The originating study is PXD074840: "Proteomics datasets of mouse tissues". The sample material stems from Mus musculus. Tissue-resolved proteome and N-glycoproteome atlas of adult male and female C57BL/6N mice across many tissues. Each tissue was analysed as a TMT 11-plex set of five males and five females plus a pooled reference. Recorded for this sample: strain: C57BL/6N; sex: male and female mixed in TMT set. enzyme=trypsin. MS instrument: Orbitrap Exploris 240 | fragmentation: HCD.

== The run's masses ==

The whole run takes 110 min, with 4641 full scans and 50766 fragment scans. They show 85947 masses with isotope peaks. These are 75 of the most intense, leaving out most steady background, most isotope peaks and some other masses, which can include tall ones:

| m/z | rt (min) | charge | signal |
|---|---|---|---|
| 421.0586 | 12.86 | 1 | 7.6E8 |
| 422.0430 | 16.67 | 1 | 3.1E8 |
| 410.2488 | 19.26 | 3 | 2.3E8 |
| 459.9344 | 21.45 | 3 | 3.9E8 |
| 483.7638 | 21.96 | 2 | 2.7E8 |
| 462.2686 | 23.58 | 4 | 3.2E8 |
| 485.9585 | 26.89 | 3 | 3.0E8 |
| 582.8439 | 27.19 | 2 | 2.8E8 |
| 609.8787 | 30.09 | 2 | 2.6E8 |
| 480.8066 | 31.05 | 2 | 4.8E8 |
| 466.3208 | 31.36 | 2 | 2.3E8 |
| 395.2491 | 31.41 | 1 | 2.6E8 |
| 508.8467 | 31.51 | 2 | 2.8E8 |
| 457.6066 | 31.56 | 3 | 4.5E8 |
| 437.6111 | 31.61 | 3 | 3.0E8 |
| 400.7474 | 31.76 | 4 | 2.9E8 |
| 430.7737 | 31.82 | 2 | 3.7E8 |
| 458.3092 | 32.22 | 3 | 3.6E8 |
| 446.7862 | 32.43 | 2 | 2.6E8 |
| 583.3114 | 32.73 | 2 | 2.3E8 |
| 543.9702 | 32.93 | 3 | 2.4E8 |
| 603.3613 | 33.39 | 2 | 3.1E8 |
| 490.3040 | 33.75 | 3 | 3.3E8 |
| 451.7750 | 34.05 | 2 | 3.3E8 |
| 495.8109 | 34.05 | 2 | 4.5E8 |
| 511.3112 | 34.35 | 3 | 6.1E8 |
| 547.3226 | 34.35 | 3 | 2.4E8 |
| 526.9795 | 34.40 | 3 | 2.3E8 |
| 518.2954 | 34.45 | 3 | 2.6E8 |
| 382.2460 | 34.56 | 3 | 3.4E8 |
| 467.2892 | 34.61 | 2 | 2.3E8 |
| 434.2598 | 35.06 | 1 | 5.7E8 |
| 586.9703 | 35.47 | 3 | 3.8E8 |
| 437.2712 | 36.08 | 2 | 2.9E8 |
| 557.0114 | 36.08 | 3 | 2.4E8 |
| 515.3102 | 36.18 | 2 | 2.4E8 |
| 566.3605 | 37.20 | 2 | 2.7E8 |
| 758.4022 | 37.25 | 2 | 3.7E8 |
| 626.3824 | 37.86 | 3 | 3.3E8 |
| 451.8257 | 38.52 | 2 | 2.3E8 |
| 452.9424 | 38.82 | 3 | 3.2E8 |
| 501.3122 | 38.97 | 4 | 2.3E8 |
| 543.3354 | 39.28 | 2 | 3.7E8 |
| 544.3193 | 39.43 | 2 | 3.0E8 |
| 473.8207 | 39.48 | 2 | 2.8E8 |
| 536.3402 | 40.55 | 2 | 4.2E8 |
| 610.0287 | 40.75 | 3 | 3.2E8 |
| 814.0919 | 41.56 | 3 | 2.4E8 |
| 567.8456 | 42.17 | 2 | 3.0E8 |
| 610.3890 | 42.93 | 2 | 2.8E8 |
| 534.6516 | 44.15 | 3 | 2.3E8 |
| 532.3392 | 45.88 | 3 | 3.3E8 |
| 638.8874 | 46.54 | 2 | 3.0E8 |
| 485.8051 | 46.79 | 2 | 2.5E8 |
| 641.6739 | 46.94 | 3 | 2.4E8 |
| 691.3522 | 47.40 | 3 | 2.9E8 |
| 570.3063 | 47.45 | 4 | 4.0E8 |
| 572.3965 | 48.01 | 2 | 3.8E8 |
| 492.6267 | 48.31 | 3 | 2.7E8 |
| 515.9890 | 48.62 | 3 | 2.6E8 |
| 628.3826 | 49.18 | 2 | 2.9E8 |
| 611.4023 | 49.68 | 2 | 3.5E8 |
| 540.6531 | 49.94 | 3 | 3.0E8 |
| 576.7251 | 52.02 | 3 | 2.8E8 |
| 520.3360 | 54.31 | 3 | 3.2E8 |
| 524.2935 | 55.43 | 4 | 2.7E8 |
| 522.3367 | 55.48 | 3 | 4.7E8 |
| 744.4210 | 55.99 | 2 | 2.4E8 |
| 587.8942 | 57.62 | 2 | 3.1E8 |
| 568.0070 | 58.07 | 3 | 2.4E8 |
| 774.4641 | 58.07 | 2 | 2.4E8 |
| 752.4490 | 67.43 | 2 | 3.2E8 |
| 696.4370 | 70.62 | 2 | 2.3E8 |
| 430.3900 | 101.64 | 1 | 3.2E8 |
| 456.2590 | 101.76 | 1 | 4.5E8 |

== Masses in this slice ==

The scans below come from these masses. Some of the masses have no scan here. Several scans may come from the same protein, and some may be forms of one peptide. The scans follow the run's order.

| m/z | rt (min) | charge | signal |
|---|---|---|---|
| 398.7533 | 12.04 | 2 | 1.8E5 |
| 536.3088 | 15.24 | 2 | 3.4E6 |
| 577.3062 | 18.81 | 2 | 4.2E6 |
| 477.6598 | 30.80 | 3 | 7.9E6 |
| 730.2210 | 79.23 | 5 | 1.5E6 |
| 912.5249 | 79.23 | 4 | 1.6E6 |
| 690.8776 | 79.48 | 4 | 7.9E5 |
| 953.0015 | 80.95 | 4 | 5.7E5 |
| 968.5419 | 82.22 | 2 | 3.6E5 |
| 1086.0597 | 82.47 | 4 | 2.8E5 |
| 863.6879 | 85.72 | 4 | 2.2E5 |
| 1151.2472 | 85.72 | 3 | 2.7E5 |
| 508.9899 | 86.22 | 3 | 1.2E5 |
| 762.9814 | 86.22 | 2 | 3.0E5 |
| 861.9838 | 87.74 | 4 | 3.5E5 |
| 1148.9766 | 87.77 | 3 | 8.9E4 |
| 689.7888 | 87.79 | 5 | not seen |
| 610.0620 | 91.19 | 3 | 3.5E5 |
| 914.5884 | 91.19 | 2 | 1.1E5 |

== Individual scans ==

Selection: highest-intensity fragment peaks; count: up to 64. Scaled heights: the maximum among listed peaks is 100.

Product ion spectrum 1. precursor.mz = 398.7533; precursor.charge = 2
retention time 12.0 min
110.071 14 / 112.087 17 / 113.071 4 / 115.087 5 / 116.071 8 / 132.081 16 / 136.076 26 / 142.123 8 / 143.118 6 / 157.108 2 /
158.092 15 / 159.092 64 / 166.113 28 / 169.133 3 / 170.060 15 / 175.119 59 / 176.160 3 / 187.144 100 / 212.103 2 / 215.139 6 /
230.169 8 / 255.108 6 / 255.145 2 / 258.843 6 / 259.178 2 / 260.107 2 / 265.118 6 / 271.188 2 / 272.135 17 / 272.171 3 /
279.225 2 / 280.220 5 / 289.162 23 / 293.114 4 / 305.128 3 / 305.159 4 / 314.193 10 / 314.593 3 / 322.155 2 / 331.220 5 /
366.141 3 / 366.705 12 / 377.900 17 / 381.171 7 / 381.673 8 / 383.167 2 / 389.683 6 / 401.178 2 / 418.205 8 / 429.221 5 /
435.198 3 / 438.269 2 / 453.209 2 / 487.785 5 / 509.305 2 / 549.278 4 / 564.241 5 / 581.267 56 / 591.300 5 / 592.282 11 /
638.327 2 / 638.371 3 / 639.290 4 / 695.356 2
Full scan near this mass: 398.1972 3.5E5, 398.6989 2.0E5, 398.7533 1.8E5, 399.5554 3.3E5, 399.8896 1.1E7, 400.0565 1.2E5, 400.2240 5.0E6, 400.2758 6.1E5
Putative peptide: no peptide assigned

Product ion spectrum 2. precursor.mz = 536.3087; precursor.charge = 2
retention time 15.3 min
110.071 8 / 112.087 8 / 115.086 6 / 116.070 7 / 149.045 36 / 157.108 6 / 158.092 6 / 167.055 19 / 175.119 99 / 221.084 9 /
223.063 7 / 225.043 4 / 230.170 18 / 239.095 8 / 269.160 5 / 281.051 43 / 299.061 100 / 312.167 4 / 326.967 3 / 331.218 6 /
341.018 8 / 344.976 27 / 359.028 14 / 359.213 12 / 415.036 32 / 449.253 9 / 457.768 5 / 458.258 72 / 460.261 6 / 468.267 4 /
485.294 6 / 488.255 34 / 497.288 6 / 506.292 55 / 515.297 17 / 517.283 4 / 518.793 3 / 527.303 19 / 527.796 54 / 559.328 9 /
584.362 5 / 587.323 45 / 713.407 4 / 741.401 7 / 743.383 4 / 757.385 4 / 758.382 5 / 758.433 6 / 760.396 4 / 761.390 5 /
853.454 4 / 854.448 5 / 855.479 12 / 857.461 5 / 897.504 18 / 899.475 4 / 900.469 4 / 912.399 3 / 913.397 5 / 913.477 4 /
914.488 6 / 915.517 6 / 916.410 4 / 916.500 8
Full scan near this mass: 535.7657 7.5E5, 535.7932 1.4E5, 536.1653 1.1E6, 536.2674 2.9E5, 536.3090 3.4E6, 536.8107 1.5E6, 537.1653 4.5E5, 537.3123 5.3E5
Putative peptide: [TMT6plex]-EEVPGRR (confidence 0.98)
Source protein: V-type proton ATPase subunit B, brain isoform (Atp6v1b2, P62814) (or a close relative)
Explained peaks: 175.119 [y1+], 331.218 [y2+], 485.294 [y4+], 584.362 [y5+], 713.407 [y6+], 359.213 [b1+], 488.255 [b2+], 587.323 [b3+], 741.401 [b5+], 897.504 [b6+], 449.253 [b6++], 157.108 [y1-H2O+], 158.092 [y1-NH3+], 468.267 [y4-NH3+], 460.261 [a2+], 559.328 [a3+], 527.303 [parent-H2O++], 527.796 [parent-NH3++], 112.087 [imm R-NH3], 230.170 [tag ion]

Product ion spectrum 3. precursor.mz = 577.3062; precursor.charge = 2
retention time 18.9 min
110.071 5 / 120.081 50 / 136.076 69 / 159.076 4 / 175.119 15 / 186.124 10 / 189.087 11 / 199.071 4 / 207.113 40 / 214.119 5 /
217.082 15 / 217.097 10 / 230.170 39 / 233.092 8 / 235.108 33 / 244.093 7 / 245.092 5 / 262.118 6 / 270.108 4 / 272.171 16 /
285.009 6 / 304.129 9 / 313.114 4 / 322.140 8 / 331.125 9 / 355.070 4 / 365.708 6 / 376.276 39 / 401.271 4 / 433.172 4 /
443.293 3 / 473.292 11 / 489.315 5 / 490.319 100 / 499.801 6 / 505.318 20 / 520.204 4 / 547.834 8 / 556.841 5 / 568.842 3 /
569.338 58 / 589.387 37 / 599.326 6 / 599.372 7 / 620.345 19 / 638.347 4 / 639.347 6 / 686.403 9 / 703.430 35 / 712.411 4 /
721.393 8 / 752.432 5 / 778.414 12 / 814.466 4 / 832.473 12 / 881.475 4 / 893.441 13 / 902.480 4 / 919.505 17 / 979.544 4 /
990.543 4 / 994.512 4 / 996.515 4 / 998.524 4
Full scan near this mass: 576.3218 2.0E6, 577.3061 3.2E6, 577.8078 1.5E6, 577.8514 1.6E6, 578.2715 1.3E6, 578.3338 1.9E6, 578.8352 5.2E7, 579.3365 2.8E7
Putative peptide: YASENVNK[TMT6plex] (confidence 0.99)
Source protein: Ras-related protein Rab-1A (Rab1a, P62821) (or a close relative)
Explained peaks: 376.276 [y1+], 490.319 [y2+], 589.387 [y3+], 703.430 [y4+], 832.473 [y5+], 919.505 [y6+], 990.543 [y7+], 235.108 [b2+], 322.140 [b3+], 473.292 [y2-NH3+], 686.403 [y4-NH3+], 814.466 [y5-H2O+], 902.480 [y6-NH3+], 217.097 [b2-H2O+], 304.129 [b3-H2O+], 433.172 [b4-H2O+], 207.113 [a2+], 159.076 [int. AS], 186.124 [int. NV-CO], 189.087 [int. SE-CO], 199.071 [int. SE-H2O], 214.119 [int. NV], 217.082 [int. SE], 244.093 [int. EN], 313.114 [int. SEN-H2O], 331.125 [int. SEN], 136.076 [imm Y], 230.170 [tag ion]

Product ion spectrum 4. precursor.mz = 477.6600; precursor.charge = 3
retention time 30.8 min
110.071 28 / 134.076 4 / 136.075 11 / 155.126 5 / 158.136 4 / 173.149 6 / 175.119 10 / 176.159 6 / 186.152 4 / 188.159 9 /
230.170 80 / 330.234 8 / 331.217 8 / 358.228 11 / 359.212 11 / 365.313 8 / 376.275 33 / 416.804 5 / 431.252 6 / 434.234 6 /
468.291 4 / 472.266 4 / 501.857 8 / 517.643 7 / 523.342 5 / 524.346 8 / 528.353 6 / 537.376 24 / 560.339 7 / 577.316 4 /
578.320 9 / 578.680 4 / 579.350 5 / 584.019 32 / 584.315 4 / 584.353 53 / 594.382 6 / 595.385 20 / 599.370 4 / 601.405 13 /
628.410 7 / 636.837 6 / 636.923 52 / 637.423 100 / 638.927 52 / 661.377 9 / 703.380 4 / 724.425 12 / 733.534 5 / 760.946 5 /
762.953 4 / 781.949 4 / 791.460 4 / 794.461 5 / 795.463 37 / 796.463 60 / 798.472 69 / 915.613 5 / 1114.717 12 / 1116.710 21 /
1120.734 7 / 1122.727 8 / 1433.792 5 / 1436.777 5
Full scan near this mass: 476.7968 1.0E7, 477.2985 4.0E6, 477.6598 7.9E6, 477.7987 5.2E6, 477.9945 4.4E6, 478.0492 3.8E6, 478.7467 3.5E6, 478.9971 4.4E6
Putative peptide: [TMT6plex]-QAGLVK[TMT6plex]K[TMT6plex] (confidence 0.90)
Source protein: V-type proton ATPase subunit B, brain isoform (Atp6v1b2, P62814) (or a close relative)
Explained peaks: 376.275 [y1+], 733.534 [y2+], 416.804 [y3++], 501.857 [y5++], 537.376 [y6++], 358.228 [b1+], 599.370 [b4+], 528.353 [b6++], 330.234 [a1+], 230.170 [tag ion]

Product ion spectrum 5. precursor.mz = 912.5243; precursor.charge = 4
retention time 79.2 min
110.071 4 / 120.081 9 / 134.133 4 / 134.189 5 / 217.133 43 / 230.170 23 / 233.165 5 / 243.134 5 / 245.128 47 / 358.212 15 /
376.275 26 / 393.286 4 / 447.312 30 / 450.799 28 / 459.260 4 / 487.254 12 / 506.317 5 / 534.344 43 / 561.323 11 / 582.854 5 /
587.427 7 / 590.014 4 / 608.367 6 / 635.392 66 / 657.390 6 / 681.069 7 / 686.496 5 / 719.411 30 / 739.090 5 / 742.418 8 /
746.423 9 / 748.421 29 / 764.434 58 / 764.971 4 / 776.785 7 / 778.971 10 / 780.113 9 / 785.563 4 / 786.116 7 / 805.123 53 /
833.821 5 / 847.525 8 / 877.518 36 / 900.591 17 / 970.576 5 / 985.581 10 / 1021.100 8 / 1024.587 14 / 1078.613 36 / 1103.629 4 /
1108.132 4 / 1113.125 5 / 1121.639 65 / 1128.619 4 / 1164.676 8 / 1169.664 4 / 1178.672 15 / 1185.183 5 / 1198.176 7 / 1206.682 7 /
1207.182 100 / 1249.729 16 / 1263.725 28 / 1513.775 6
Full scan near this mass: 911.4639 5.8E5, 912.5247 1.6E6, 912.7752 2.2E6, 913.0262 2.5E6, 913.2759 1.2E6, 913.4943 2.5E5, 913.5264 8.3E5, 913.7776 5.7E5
Putative peptide: [TMT6plex]-K[TMT6plex]VVDYTTAK[TMT6plex]EFADSLGIPFLETSAK[TMT6plex] (confidence 0.99)
Source protein: Ras-related protein Rab-1A (Rab1a, P62821)
Explained peaks: 376.275 [y1+], 447.312 [y2+], 534.344 [y3+], 635.392 [y4+], 764.434 [y5+], 877.518 [y6+], 1024.587 [y7+], 1121.639 [y8+], 561.323 [y8++], 587.427 [b1+], 686.496 [b2+], 785.563 [b3+], 393.286 [b3++], 900.591 [b4+], 450.799 [b4++], 582.854 [b6++], 847.525 [b9++], 608.367 [b10+++], 985.581 [b11++], 657.390 [b11+++], 1021.100 [b12++], 681.069 [b12+++], 1078.613 [b13++], 719.411 [b13+++], 748.421 [b14+++], 1178.672 [b15++], 786.116 [b15+++], 1207.182 [b16++], 805.123 [b16+++], 1263.725 [b17++], 1103.629 [y8-H2O+], 1113.125 [b14-H2O++], 1169.664 [b15-H2O++], 1198.176 [b16-H2O++], 217.133 [int. PF-CO], 243.134 [int. LE], 245.128 [int. PF], 358.212 [int. IPF], 487.254 [int. PFLE], 120.081 [imm F], 230.170 [tag ion]

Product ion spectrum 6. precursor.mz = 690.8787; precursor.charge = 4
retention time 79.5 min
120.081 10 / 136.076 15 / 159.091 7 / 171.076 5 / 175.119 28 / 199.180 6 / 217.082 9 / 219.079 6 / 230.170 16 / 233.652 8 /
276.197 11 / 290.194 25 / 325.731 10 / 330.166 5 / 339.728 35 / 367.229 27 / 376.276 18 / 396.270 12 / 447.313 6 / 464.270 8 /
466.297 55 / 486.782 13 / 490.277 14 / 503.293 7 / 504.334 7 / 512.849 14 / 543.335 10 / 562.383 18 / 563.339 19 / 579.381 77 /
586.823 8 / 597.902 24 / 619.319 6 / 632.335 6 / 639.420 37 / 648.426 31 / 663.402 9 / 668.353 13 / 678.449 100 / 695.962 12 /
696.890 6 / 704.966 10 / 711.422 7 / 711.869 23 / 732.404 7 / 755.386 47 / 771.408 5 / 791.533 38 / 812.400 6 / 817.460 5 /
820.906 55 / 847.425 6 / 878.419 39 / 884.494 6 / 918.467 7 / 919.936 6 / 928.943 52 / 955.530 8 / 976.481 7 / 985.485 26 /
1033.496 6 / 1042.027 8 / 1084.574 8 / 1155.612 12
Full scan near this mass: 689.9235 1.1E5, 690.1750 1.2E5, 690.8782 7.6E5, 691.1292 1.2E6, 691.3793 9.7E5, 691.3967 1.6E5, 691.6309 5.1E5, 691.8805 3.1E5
Putative peptide: [TMT6plex]-HVLVILTDMSSYAEALREVSAAR (confidence 0.99)
Source protein: V-type proton ATPase subunit B, brain isoform (Atp6v1b2, P62814) (or a close relative)
Explained peaks: 175.119 [y1+], 503.293 [y5+], 632.335 [y6+], 486.782 [y9++], 586.823 [y11++], 668.353 [y12++], 711.869 [y13++], 755.386 [y14++], 820.906 [y15++], 878.419 [y16++], 928.943 [y17++], 985.485 [y18++], 1042.027 [y19++], 367.229 [b1+], 466.297 [b2+], 233.652 [b2++], 579.381 [b3+], 290.194 [b3++], 678.449 [b4+], 339.728 [b4++], 791.533 [b5+], 396.270 [b5++], 771.408 [y7-NH3+], 884.494 [y8-NH3+], 955.530 [y9-NH3+], 1084.574 [y10-NH3+], 1155.612 [y11-NH3+], 812.400 [y15-NH3++], 919.936 [y17-H2O++], 976.481 [y18-H2O++], 217.082 [int. TD], 219.079 [int. MS], 330.166 [int. LTD], 136.076 [imm Y], 230.170 [tag ion]

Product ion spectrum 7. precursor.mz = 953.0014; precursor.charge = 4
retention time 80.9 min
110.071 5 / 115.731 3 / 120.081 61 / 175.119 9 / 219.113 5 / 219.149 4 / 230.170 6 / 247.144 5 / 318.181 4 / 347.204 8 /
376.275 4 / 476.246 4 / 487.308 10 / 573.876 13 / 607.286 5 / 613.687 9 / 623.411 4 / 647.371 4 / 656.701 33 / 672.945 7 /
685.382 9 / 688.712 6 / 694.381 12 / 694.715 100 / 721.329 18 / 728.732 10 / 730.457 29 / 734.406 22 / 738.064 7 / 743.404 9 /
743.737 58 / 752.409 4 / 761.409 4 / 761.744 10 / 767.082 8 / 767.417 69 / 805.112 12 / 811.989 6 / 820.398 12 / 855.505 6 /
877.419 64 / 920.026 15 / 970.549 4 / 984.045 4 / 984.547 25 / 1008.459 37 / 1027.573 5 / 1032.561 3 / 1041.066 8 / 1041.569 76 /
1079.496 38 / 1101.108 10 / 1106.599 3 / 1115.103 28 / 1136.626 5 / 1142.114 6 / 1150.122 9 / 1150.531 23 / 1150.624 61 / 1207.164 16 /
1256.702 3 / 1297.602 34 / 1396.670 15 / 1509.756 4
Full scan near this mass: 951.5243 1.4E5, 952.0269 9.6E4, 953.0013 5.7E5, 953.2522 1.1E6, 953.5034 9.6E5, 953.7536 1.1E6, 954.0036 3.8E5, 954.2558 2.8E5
Putative peptide: [TMT6plex]-K[TMT6plex]SK[TMT6plex]DVVDYSEENFAIVFAAMGVNMETAR (confidence 0.99)
Source protein: V-type proton ATPase subunit B, brain isoform (Atp6v1b2, P62814)
Explained peaks: 175.119 [y1+], 347.204 [y3+], 476.246 [y4+], 607.286 [y5+], 721.329 [y6+], 820.398 [y7+], 877.419 [y8+], 1008.459 [y9+], 1079.496 [y10+], 1150.531 [y11+], 1297.602 [y12+], 1396.670 [y13+], 1509.756 [y14+], 573.876 [b4++], 623.411 [b5++], 672.945 [b6++], 730.457 [b7++], 487.308 [b7+++], 811.989 [b8++], 855.505 [b9++], 920.026 [b10++], 613.687 [b10+++], 984.547 [b11++], 656.701 [b11+++], 1041.569 [b12++], 694.715 [b12+++], 1115.103 [b13++], 743.737 [b13+++], 1150.624 [b14++], 767.417 [b14+++], 1207.164 [b15++], 805.112 [b15+++], 1256.702 [b16++], 1032.561 [b12-H2O++], 1106.599 [b13-NH3++], 1142.114 [b14-NH3++], 219.113 [int. FA], 219.149 [int. VF-CO], 247.144 [int. VF], 318.181 [int. VFA], 120.081 [imm F], 230.170 [tag ion]

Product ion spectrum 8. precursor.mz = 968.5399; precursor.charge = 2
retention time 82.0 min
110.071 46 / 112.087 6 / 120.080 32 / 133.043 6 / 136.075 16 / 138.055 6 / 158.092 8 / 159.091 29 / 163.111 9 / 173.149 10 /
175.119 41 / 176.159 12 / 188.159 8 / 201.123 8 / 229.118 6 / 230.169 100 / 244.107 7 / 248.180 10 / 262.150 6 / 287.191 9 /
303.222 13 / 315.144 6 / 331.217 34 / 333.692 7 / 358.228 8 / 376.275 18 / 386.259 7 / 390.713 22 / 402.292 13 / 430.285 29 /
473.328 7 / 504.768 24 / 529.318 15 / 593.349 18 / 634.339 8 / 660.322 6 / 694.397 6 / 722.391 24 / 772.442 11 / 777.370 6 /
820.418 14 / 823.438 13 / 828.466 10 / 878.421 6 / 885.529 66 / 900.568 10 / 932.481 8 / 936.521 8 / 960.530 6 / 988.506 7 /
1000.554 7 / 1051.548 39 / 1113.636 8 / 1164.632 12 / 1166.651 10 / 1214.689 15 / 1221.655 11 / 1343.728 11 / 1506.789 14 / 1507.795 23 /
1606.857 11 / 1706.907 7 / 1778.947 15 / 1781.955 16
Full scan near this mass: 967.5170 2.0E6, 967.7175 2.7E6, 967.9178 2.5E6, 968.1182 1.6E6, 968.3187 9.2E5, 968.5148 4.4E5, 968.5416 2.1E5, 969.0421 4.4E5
Putative peptide: [TMT6plex]-TVYETLDIGWQLLR (confidence 0.99)
Source protein: V-type proton ATPase subunit B, brain isoform (Atp6v1b2, P62814)
Explained peaks: 175.119 [y1+], 772.442 [y6+], 885.529 [y7+], 1000.554 [y8+], 1113.636 [y9+], 1214.689 [y10+], 1343.728 [y11+], 1506.789 [y12+], 331.217 [b1+], 430.285 [b2+], 593.349 [b3+], 722.391 [b4+], 823.438 [b5+], 936.521 [b6+], 1051.548 [b7+], 1164.632 [b8+], 1221.655 [b9+], 158.092 [y1-NH3+], 303.222 [a1+], 402.292 [a2+], 694.397 [a4+], 201.123 [int. LD-CO], 229.118 [int. LD], 244.107 [int. GW], 315.144 [int. WQ], 112.087 [imm R-NH3], 136.075 [imm Y], 159.091 [imm W], 230.169 [tag ion], 1507.795 [y12+ M+1]
Probably mixed in: [TMT6plex]-EQFWPAVC[Carbamidomethyl]EFFGVEATGEESSIR, charge 3, m/z 968.80; its peaks: 634.339 [b3+], 777.370 [y7+], 820.418 [b4+], 878.421 [y8+], 988.506 [b6+]

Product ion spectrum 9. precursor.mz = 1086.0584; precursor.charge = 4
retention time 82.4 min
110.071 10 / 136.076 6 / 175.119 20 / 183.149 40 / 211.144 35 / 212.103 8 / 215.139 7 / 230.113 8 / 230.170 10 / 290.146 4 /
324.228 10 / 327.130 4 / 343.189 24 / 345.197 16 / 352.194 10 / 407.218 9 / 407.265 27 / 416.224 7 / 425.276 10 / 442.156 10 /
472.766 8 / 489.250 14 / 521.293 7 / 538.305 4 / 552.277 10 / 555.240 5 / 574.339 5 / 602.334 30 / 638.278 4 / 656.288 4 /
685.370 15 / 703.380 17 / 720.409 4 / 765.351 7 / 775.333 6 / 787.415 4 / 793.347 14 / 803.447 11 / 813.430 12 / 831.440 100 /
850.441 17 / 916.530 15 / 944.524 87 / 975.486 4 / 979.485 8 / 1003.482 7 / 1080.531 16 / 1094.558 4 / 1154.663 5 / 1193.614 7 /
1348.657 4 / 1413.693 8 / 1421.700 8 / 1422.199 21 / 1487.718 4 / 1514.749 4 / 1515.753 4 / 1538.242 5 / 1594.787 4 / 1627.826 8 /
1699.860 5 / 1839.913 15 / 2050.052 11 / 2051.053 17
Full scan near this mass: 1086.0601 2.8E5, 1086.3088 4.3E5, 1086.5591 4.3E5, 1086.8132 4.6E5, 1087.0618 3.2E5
Putative peptide: [TMT6plex]-N[Deamidated]GSITQIPILTMPNDDITHPIPDLTGYITEGQIYVDR (confidence 0.99)
Source protein: V-type proton ATPase subunit B, brain isoform (Atp6v1b2, P62814)
Explained peaks: 175.119 [y1+], 290.146 [y2+], 552.277 [y4+], 850.441 [y7+], 979.485 [y8+], 1080.531 [y9+], 1193.614 [y10+], 1413.693 [y12+], 1514.749 [y13+], 1627.826 [y14+], 1839.913 [y16+], 2050.052 [y18+], 1421.700 [y25++], 345.197 [b1+], 489.250 [b3+], 602.334 [b4+], 703.380 [b5+], 831.440 [b6+], 944.524 [b7+], 1154.663 [b9+], 685.370 [b5-H2O+], 813.430 [b6-H2O+], 574.339 [a4+], 803.447 [a6+], 916.530 [a7+], 183.149 [int. IP-CO], 211.144 [int. IP], 212.103 [int. PN], 215.139 [int. IT], 230.113 [int. TQ], 324.228 [int. IPI], 327.130 [int. PND], 425.276 [int. PILT], 442.156 [int. PNDD], 555.240 [int. PNDDI], 656.288 [int. PNDDIT], 110.071 [imm H], 136.076 [imm Y], 230.170 [tag ion], 1422.199 [y25++ M+1], 1515.753 [y13+ M+1], 2051.053 [y18+ M+1]

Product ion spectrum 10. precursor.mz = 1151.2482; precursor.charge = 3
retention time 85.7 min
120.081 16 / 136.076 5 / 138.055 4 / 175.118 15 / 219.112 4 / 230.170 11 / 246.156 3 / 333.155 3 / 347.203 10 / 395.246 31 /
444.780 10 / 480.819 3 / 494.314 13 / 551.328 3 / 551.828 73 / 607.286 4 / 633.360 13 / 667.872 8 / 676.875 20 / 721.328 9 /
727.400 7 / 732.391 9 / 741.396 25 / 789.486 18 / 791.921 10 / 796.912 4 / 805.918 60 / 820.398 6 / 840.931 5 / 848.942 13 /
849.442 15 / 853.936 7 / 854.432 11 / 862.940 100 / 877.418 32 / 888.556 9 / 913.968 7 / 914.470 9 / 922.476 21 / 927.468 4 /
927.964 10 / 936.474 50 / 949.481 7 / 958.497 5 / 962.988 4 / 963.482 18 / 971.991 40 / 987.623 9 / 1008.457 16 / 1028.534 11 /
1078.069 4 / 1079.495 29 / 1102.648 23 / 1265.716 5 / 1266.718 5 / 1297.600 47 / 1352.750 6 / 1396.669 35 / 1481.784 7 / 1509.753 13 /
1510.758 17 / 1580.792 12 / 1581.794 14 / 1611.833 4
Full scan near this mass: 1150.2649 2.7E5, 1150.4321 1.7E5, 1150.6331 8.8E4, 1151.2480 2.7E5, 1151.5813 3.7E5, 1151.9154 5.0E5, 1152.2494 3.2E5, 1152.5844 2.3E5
Compared with scan 7, the neutral mass is about 357.25 Da lighter. Recurring here: that scan's y6+, y7+, y8+, y9+, y10+, y12+, y13+ and y14+. Shifted by that mass, divided by the ion's charge: scan 7's b4++ to 395.246 (b3++ here), b5++ to 444.780 (b4++ here), b6++ to 494.314 (b5++ here), b7++ to 551.828 (b6++ here), b8++ to 633.360 (b7++ here).
Putative peptide: [TMT6plex]-SK[TMT6plex]DVVDYSEENFAIVFAAMGVNMETAR (confidence 0.99)
Source protein: V-type proton ATPase subunit B, brain isoform (Atp6v1b2, P62814)
Explained peaks: 175.118 [y1+], 246.156 [y2+], 347.203 [y3+], 607.286 [y5+], 721.328 [y6+], 820.398 [y7+], 877.418 [y8+], 1008.457 [y9+], 1079.495 [y10+], 1297.600 [y12+], 1396.669 [y13+], 1509.753 [y14+], 1580.792 [y15+], 789.486 [b3+], 395.246 [b3++], 888.556 [b4+], 444.780 [b4++], 987.623 [b5+], 494.314 [b5++], 1102.648 [b6+], 551.828 [b6++], 1265.716 [b7+], 633.360 [b7++], 1352.750 [b8+], 676.875 [b8++], 1481.784 [b9+], 741.396 [b9++], 805.918 [b10++], 862.940 [b11++], 936.474 [b12++], 971.991 [b13++], 1028.534 [b14++], 1078.069 [b15++], 667.872 [b8-H2O++], 732.391 [b9-H2O++], 796.912 [b10-H2O++], 853.936 [b11-H2O++], 854.432 [b11-NH3++], 927.468 [b12-H2O++], 927.964 [b12-NH3++], 962.988 [b13-H2O++], 963.482 [b13-NH3++], 219.112 [int. FA], 333.155 [int. NFA], 120.081 [imm F], 136.076 [imm Y], 230.170 [tag ion], 1266.718 [b7+ M+1], 1510.758 [y14+ M+1], 1581.794 [y15+ M+1]

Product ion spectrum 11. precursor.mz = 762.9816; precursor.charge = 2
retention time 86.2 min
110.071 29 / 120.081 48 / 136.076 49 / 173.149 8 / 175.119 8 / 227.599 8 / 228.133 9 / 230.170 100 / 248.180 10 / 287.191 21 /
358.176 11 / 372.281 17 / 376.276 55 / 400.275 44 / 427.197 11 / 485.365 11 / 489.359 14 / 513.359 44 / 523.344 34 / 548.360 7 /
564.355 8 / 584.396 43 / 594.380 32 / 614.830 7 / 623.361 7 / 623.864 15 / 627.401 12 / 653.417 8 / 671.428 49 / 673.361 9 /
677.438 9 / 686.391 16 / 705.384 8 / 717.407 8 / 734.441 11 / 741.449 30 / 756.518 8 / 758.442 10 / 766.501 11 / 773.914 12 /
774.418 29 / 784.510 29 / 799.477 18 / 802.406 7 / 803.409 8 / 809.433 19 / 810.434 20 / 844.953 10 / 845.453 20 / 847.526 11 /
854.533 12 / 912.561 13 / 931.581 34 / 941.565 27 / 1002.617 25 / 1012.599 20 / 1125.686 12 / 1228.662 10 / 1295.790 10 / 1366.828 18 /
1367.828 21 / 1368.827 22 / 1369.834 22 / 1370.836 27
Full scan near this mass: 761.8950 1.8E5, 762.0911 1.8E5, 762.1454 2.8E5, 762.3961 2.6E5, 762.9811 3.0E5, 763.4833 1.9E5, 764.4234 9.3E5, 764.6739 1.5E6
Putative peptide: [TMT6plex]-GLLASLFAFK[TMT6plex] (confidence 0.99)
Source protein: Phospholipid transfer protein C2CD2L (C2cd2l, Q80X80)
Explained peaks: 376.276 [y1+], 523.344 [y2+], 594.380 [y3+], 741.449 [y4+], 854.533 [y5+], 941.565 [y6+], 1012.599 [y7+], 1125.686 [y8+], 287.191 [b1+], 400.275 [b2+], 513.359 [b3+], 584.396 [b4+], 671.428 [b5+], 784.510 [b6+], 931.581 [b7+], 1002.617 [b8+], 653.417 [b5-H2O+], 766.501 [b6-H2O+], 372.281 [a2+], 485.365 [a3+], 756.518 [a6+], 120.081 [imm F], 230.170 [tag ion]

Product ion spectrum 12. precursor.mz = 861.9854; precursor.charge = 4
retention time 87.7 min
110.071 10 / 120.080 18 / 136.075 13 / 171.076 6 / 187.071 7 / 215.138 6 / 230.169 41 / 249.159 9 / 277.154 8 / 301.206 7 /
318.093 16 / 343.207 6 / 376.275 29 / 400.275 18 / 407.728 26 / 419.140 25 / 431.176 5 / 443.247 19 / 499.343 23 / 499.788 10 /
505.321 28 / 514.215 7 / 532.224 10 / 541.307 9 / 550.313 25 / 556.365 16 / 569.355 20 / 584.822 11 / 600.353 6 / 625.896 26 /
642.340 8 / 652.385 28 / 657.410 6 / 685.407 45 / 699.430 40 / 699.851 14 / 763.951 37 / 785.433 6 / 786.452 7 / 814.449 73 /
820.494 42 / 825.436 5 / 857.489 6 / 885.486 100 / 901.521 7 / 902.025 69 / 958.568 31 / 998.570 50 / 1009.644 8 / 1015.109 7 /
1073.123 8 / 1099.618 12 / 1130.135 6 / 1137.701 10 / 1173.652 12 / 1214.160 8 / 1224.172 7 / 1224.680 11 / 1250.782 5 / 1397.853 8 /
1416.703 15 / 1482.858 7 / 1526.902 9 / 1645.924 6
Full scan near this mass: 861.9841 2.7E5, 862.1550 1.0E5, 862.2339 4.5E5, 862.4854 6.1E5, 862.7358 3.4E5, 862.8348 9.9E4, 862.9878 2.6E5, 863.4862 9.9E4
Putative peptide: [TMT6plex]-AVVGEEALTSDDLLYLEFLQK[TMT6plex]FEK[TMT6plex] (confidence 0.99)
Source protein: V-type proton ATPase subunit B, brain isoform (Atp6v1b2, P62814)
Explained peaks: 376.275 [y1+], 505.321 [y2+], 652.385 [y3+], 1009.644 [y4+], 1137.701 [y5+], 569.355 [y5++], 1250.782 [y6+], 625.896 [y6++], 1397.853 [y7+], 699.430 [y7++], 1526.902 [y8+], 763.951 [y8++], 820.494 [y9++], 902.025 [y10++], 958.568 [y11++], 1015.109 [y12++], 1130.135 [y14++], 1173.652 [y15++], 1224.172 [y16++], 301.206 [b1+], 400.275 [b2+], 499.343 [b3+], 556.365 [b4+], 685.407 [b5+], 814.449 [b6+], 885.486 [b7+], 998.570 [b8+], 1099.618 [b9+], 1416.703 [b12+], 657.410 [a5+], 786.452 [a6+], 857.489 [a7+], 187.071 [int. GE], 215.138 [int. LT], 249.159 [int. LY-CO], 277.154 [int. LY], 318.093 [int. SDD], 419.140 [int. TSDD], 431.176 [int. SDDL], 120.080 [imm F], 136.075 [imm Y], 230.169 [tag ion], 1224.680 [y16++ M+1]

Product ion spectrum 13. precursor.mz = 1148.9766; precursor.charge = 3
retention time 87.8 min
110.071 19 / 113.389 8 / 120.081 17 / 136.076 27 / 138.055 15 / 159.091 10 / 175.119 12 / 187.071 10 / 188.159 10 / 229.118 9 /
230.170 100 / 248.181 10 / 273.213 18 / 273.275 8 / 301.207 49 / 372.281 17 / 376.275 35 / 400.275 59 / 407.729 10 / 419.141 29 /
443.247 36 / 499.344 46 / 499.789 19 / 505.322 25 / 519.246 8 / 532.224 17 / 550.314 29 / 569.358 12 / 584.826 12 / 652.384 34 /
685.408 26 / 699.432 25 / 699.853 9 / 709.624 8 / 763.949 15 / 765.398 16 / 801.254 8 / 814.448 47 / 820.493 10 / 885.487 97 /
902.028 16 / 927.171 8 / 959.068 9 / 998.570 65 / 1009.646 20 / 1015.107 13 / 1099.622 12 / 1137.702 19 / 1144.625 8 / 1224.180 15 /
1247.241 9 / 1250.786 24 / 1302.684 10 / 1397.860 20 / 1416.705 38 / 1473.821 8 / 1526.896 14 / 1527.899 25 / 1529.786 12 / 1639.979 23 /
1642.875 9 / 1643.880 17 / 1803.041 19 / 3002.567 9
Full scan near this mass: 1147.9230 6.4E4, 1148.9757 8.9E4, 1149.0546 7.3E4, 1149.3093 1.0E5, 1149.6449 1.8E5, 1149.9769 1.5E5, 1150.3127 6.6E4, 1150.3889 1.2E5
Same neutral mass as scan 12, in a different charge state and at about the same time. Recurring here: scan 12's y7+, y7++, y8+, y8++, y9++, y10++, y12++ and y16++.
Putative peptide: [TMT6plex]-AVVGEEALTSDDLLYLEFLQK[TMT6plex]FEK[TMT6plex] (confidence 0.99)
Source protein: V-type proton ATPase subunit B, brain isoform (Atp6v1b2, P62814)
Explained peaks: 376.275 [y1+], 505.322 [y2+], 652.384 [y3+], 1009.646 [y4+], 1137.702 [y5+], 569.358 [y5++], 1250.786 [y6+], 1397.860 [y7+], 699.432 [y7++], 1526.896 [y8+], 763.949 [y8++], 1639.979 [y9+], 820.493 [y9++], 1803.041 [y10+], 902.028 [y10++], 1015.107 [y12++], 1224.180 [y16++], 301.207 [b1+], 400.275 [b2+], 499.344 [b3+], 685.408 [b5+], 814.448 [b6+], 885.487 [b7+], 998.570 [b8+], 1099.622 [b9+], 1416.705 [b12+], 1529.786 [b13+], 1642.875 [b14+], 273.213 [a1+], 372.281 [a2+], 187.071 [int. GE], 229.118 [int. DL], 419.141 [int. TSDD], 120.081 [imm F], 136.076 [imm Y], 230.170 [tag ion], 1527.899 [y8+ M+1], 1643.880 [b14+ M+1]

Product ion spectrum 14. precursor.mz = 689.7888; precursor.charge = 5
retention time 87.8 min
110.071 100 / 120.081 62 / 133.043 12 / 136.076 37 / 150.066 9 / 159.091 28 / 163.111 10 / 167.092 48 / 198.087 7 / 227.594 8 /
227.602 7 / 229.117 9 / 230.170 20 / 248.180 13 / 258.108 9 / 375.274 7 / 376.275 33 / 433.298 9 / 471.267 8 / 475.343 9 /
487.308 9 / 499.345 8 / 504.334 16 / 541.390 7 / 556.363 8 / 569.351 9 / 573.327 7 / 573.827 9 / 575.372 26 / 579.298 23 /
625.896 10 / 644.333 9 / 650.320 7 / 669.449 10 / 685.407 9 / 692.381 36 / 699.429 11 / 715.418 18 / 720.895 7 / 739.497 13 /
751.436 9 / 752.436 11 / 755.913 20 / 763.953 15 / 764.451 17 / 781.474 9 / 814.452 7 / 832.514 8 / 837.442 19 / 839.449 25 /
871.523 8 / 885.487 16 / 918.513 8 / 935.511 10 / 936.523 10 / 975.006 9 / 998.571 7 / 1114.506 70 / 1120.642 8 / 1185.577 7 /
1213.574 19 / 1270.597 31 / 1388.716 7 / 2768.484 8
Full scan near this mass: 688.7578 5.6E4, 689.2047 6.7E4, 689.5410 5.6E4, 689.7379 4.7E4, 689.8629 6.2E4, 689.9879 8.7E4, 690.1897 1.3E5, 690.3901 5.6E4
The same neutral mass as scan 13, in a different charge state and at about the same time. The peaks in common include that scan's b5+, b6+, b7+, b8+, y1+, y5++, y7++ and y8++.
Putative peptide: [TMT6plex]-AVVGEEALTSDDLLYLEFLQK[TMT6plex]FEK[TMT6plex] (confidence 0.99)
Source protein: V-type proton ATPase subunit B, brain isoform (Atp6v1b2, P62814)
Explained peaks: 376.275 [y1+], 569.351 [y5++], 625.896 [y6++], 699.429 [y7++], 763.953 [y8++], 715.418 [y13+++], 499.345 [b3+], 556.363 [b4+], 685.407 [b5+], 814.452 [b6+], 885.487 [b7+], 998.571 [b8+], 487.308 [y2-H2O+], 120.081 [imm F], 136.076 [imm Y], 230.170 [tag ion], 764.451 [y8++ M+1]

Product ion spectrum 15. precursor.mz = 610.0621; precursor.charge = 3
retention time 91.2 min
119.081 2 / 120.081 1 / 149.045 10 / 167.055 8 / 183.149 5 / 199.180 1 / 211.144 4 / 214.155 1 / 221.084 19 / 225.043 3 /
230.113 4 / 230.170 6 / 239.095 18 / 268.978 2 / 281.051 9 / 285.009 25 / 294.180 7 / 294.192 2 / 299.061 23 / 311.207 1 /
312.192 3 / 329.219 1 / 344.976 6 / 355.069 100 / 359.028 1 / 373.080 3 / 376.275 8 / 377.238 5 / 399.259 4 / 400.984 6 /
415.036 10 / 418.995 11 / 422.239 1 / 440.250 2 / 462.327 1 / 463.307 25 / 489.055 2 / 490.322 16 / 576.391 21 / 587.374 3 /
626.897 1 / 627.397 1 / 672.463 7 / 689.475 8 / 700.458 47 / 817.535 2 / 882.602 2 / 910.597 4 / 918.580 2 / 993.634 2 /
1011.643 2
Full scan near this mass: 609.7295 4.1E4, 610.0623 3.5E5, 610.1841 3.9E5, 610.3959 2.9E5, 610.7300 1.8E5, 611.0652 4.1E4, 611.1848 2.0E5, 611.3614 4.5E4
Putative peptide: [TMT6plex]-FLPLPLTQLLSK[TMT6plex] (confidence 0.99)
Source protein: All-trans-retinol 13,14-reductase (Retsat, Q64FW2)
Explained peaks: 376.275 [y1+], 463.307 [y2+], 576.391 [y3+], 689.475 [y4+], 817.535 [y5+], 918.580 [y6+], 377.238 [b1+], 490.322 [b2+], 587.374 [b3+], 700.458 [b4+], 910.597 [b6+], 1011.643 [b7+], 993.634 [b7-H2O+], 462.327 [a2+], 672.463 [a4+], 882.602 [a6+], 294.180 [int. PLT-H2O], 312.192 [int. PLT], 440.250 [int. PLTQ], 120.081 [imm F], 230.170 [tag ion]

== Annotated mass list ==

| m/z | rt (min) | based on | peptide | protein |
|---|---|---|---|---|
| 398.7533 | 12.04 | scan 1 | unknown | - |
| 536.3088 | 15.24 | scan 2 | [TMT6plex]-EEVPGRR | Atp6v1b2 (or a close relative) |
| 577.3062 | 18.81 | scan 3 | YASENVNK[TMT6plex] | Rab1a (or a close relative) |
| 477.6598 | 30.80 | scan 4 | [TMT6plex]-QAGLVK[TMT6plex]K[TMT6plex] | Atp6v1b2 (or a close relative) |
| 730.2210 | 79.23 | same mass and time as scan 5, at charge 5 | [TMT6plex]-K[TMT6plex]VVDYTTAK[TMT6plex]EFADSLGIPFLETSAK[TMT6plex] | Rab1a |
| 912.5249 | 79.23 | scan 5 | [TMT6plex]-K[TMT6plex]VVDYTTAK[TMT6plex]EFADSLGIPFLETSAK[TMT6plex] | Rab1a |
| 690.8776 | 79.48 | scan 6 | [TMT6plex]-HVLVILTDMSSYAEALREVSAAR | Atp6v1b2 (or a close relative) |
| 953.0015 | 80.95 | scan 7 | [TMT6plex]-K[TMT6plex]SK[TMT6plex]DVVDYSEENFAIVFAAMGVNMETAR | Atp6v1b2 |
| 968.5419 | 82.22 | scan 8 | [TMT6plex]-TVYETLDIGWQLLR | Atp6v1b2 |
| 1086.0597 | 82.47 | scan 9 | [TMT6plex]-N[Deamidated]GSITQIPILTMPNDDITHPIPDLTGYITEGQIYVDR | Atp6v1b2 |
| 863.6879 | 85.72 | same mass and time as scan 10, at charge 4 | [TMT6plex]-SK[TMT6plex]DVVDYSEENFAIVFAAMGVNMETAR | Atp6v1b2 |
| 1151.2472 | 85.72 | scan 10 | [TMT6plex]-SK[TMT6plex]DVVDYSEENFAIVFAAMGVNMETAR | Atp6v1b2 |
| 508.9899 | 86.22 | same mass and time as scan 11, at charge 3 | [TMT6plex]-GLLASLFAFK[TMT6plex] | C2cd2l |
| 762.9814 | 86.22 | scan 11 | [TMT6plex]-GLLASLFAFK[TMT6plex] | C2cd2l |
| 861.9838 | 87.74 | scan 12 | [TMT6plex]-AVVGEEALTSDDLLYLEFLQK[TMT6plex]FEK[TMT6plex] | Atp6v1b2 |
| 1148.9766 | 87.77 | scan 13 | [TMT6plex]-AVVGEEALTSDDLLYLEFLQK[TMT6plex]FEK[TMT6plex] | Atp6v1b2 |
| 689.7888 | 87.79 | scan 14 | [TMT6plex]-AVVGEEALTSDDLLYLEFLQK[TMT6plex]FEK[TMT6plex] | Atp6v1b2 |
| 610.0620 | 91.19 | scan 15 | [TMT6plex]-FLPLPLTQLLSK[TMT6plex] | Retsat |
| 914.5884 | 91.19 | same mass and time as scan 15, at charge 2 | [TMT6plex]-FLPLPLTQLLSK[TMT6plex] | Retsat |

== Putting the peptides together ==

- Scans 2, 4, 6, 7, 8, 9, 10, 12, 13 and 14: 8 peptides of V-type proton ATPase subunit B, brain isoform (Atp6v1b2, P62814). These scans cover residues 209-242, 292-321, 345-381, 437-460 and 472-485 of its 511 residues. 3 of the peptides could also come from a close relative.
- Scans 3 and 5: 2 peptides of Ras-related protein Rab-1A (Rab1a, P62821). These scans cover residues 112-119 and 132-156 of its 205 residues. 1 of the peptides could also come from a close relative.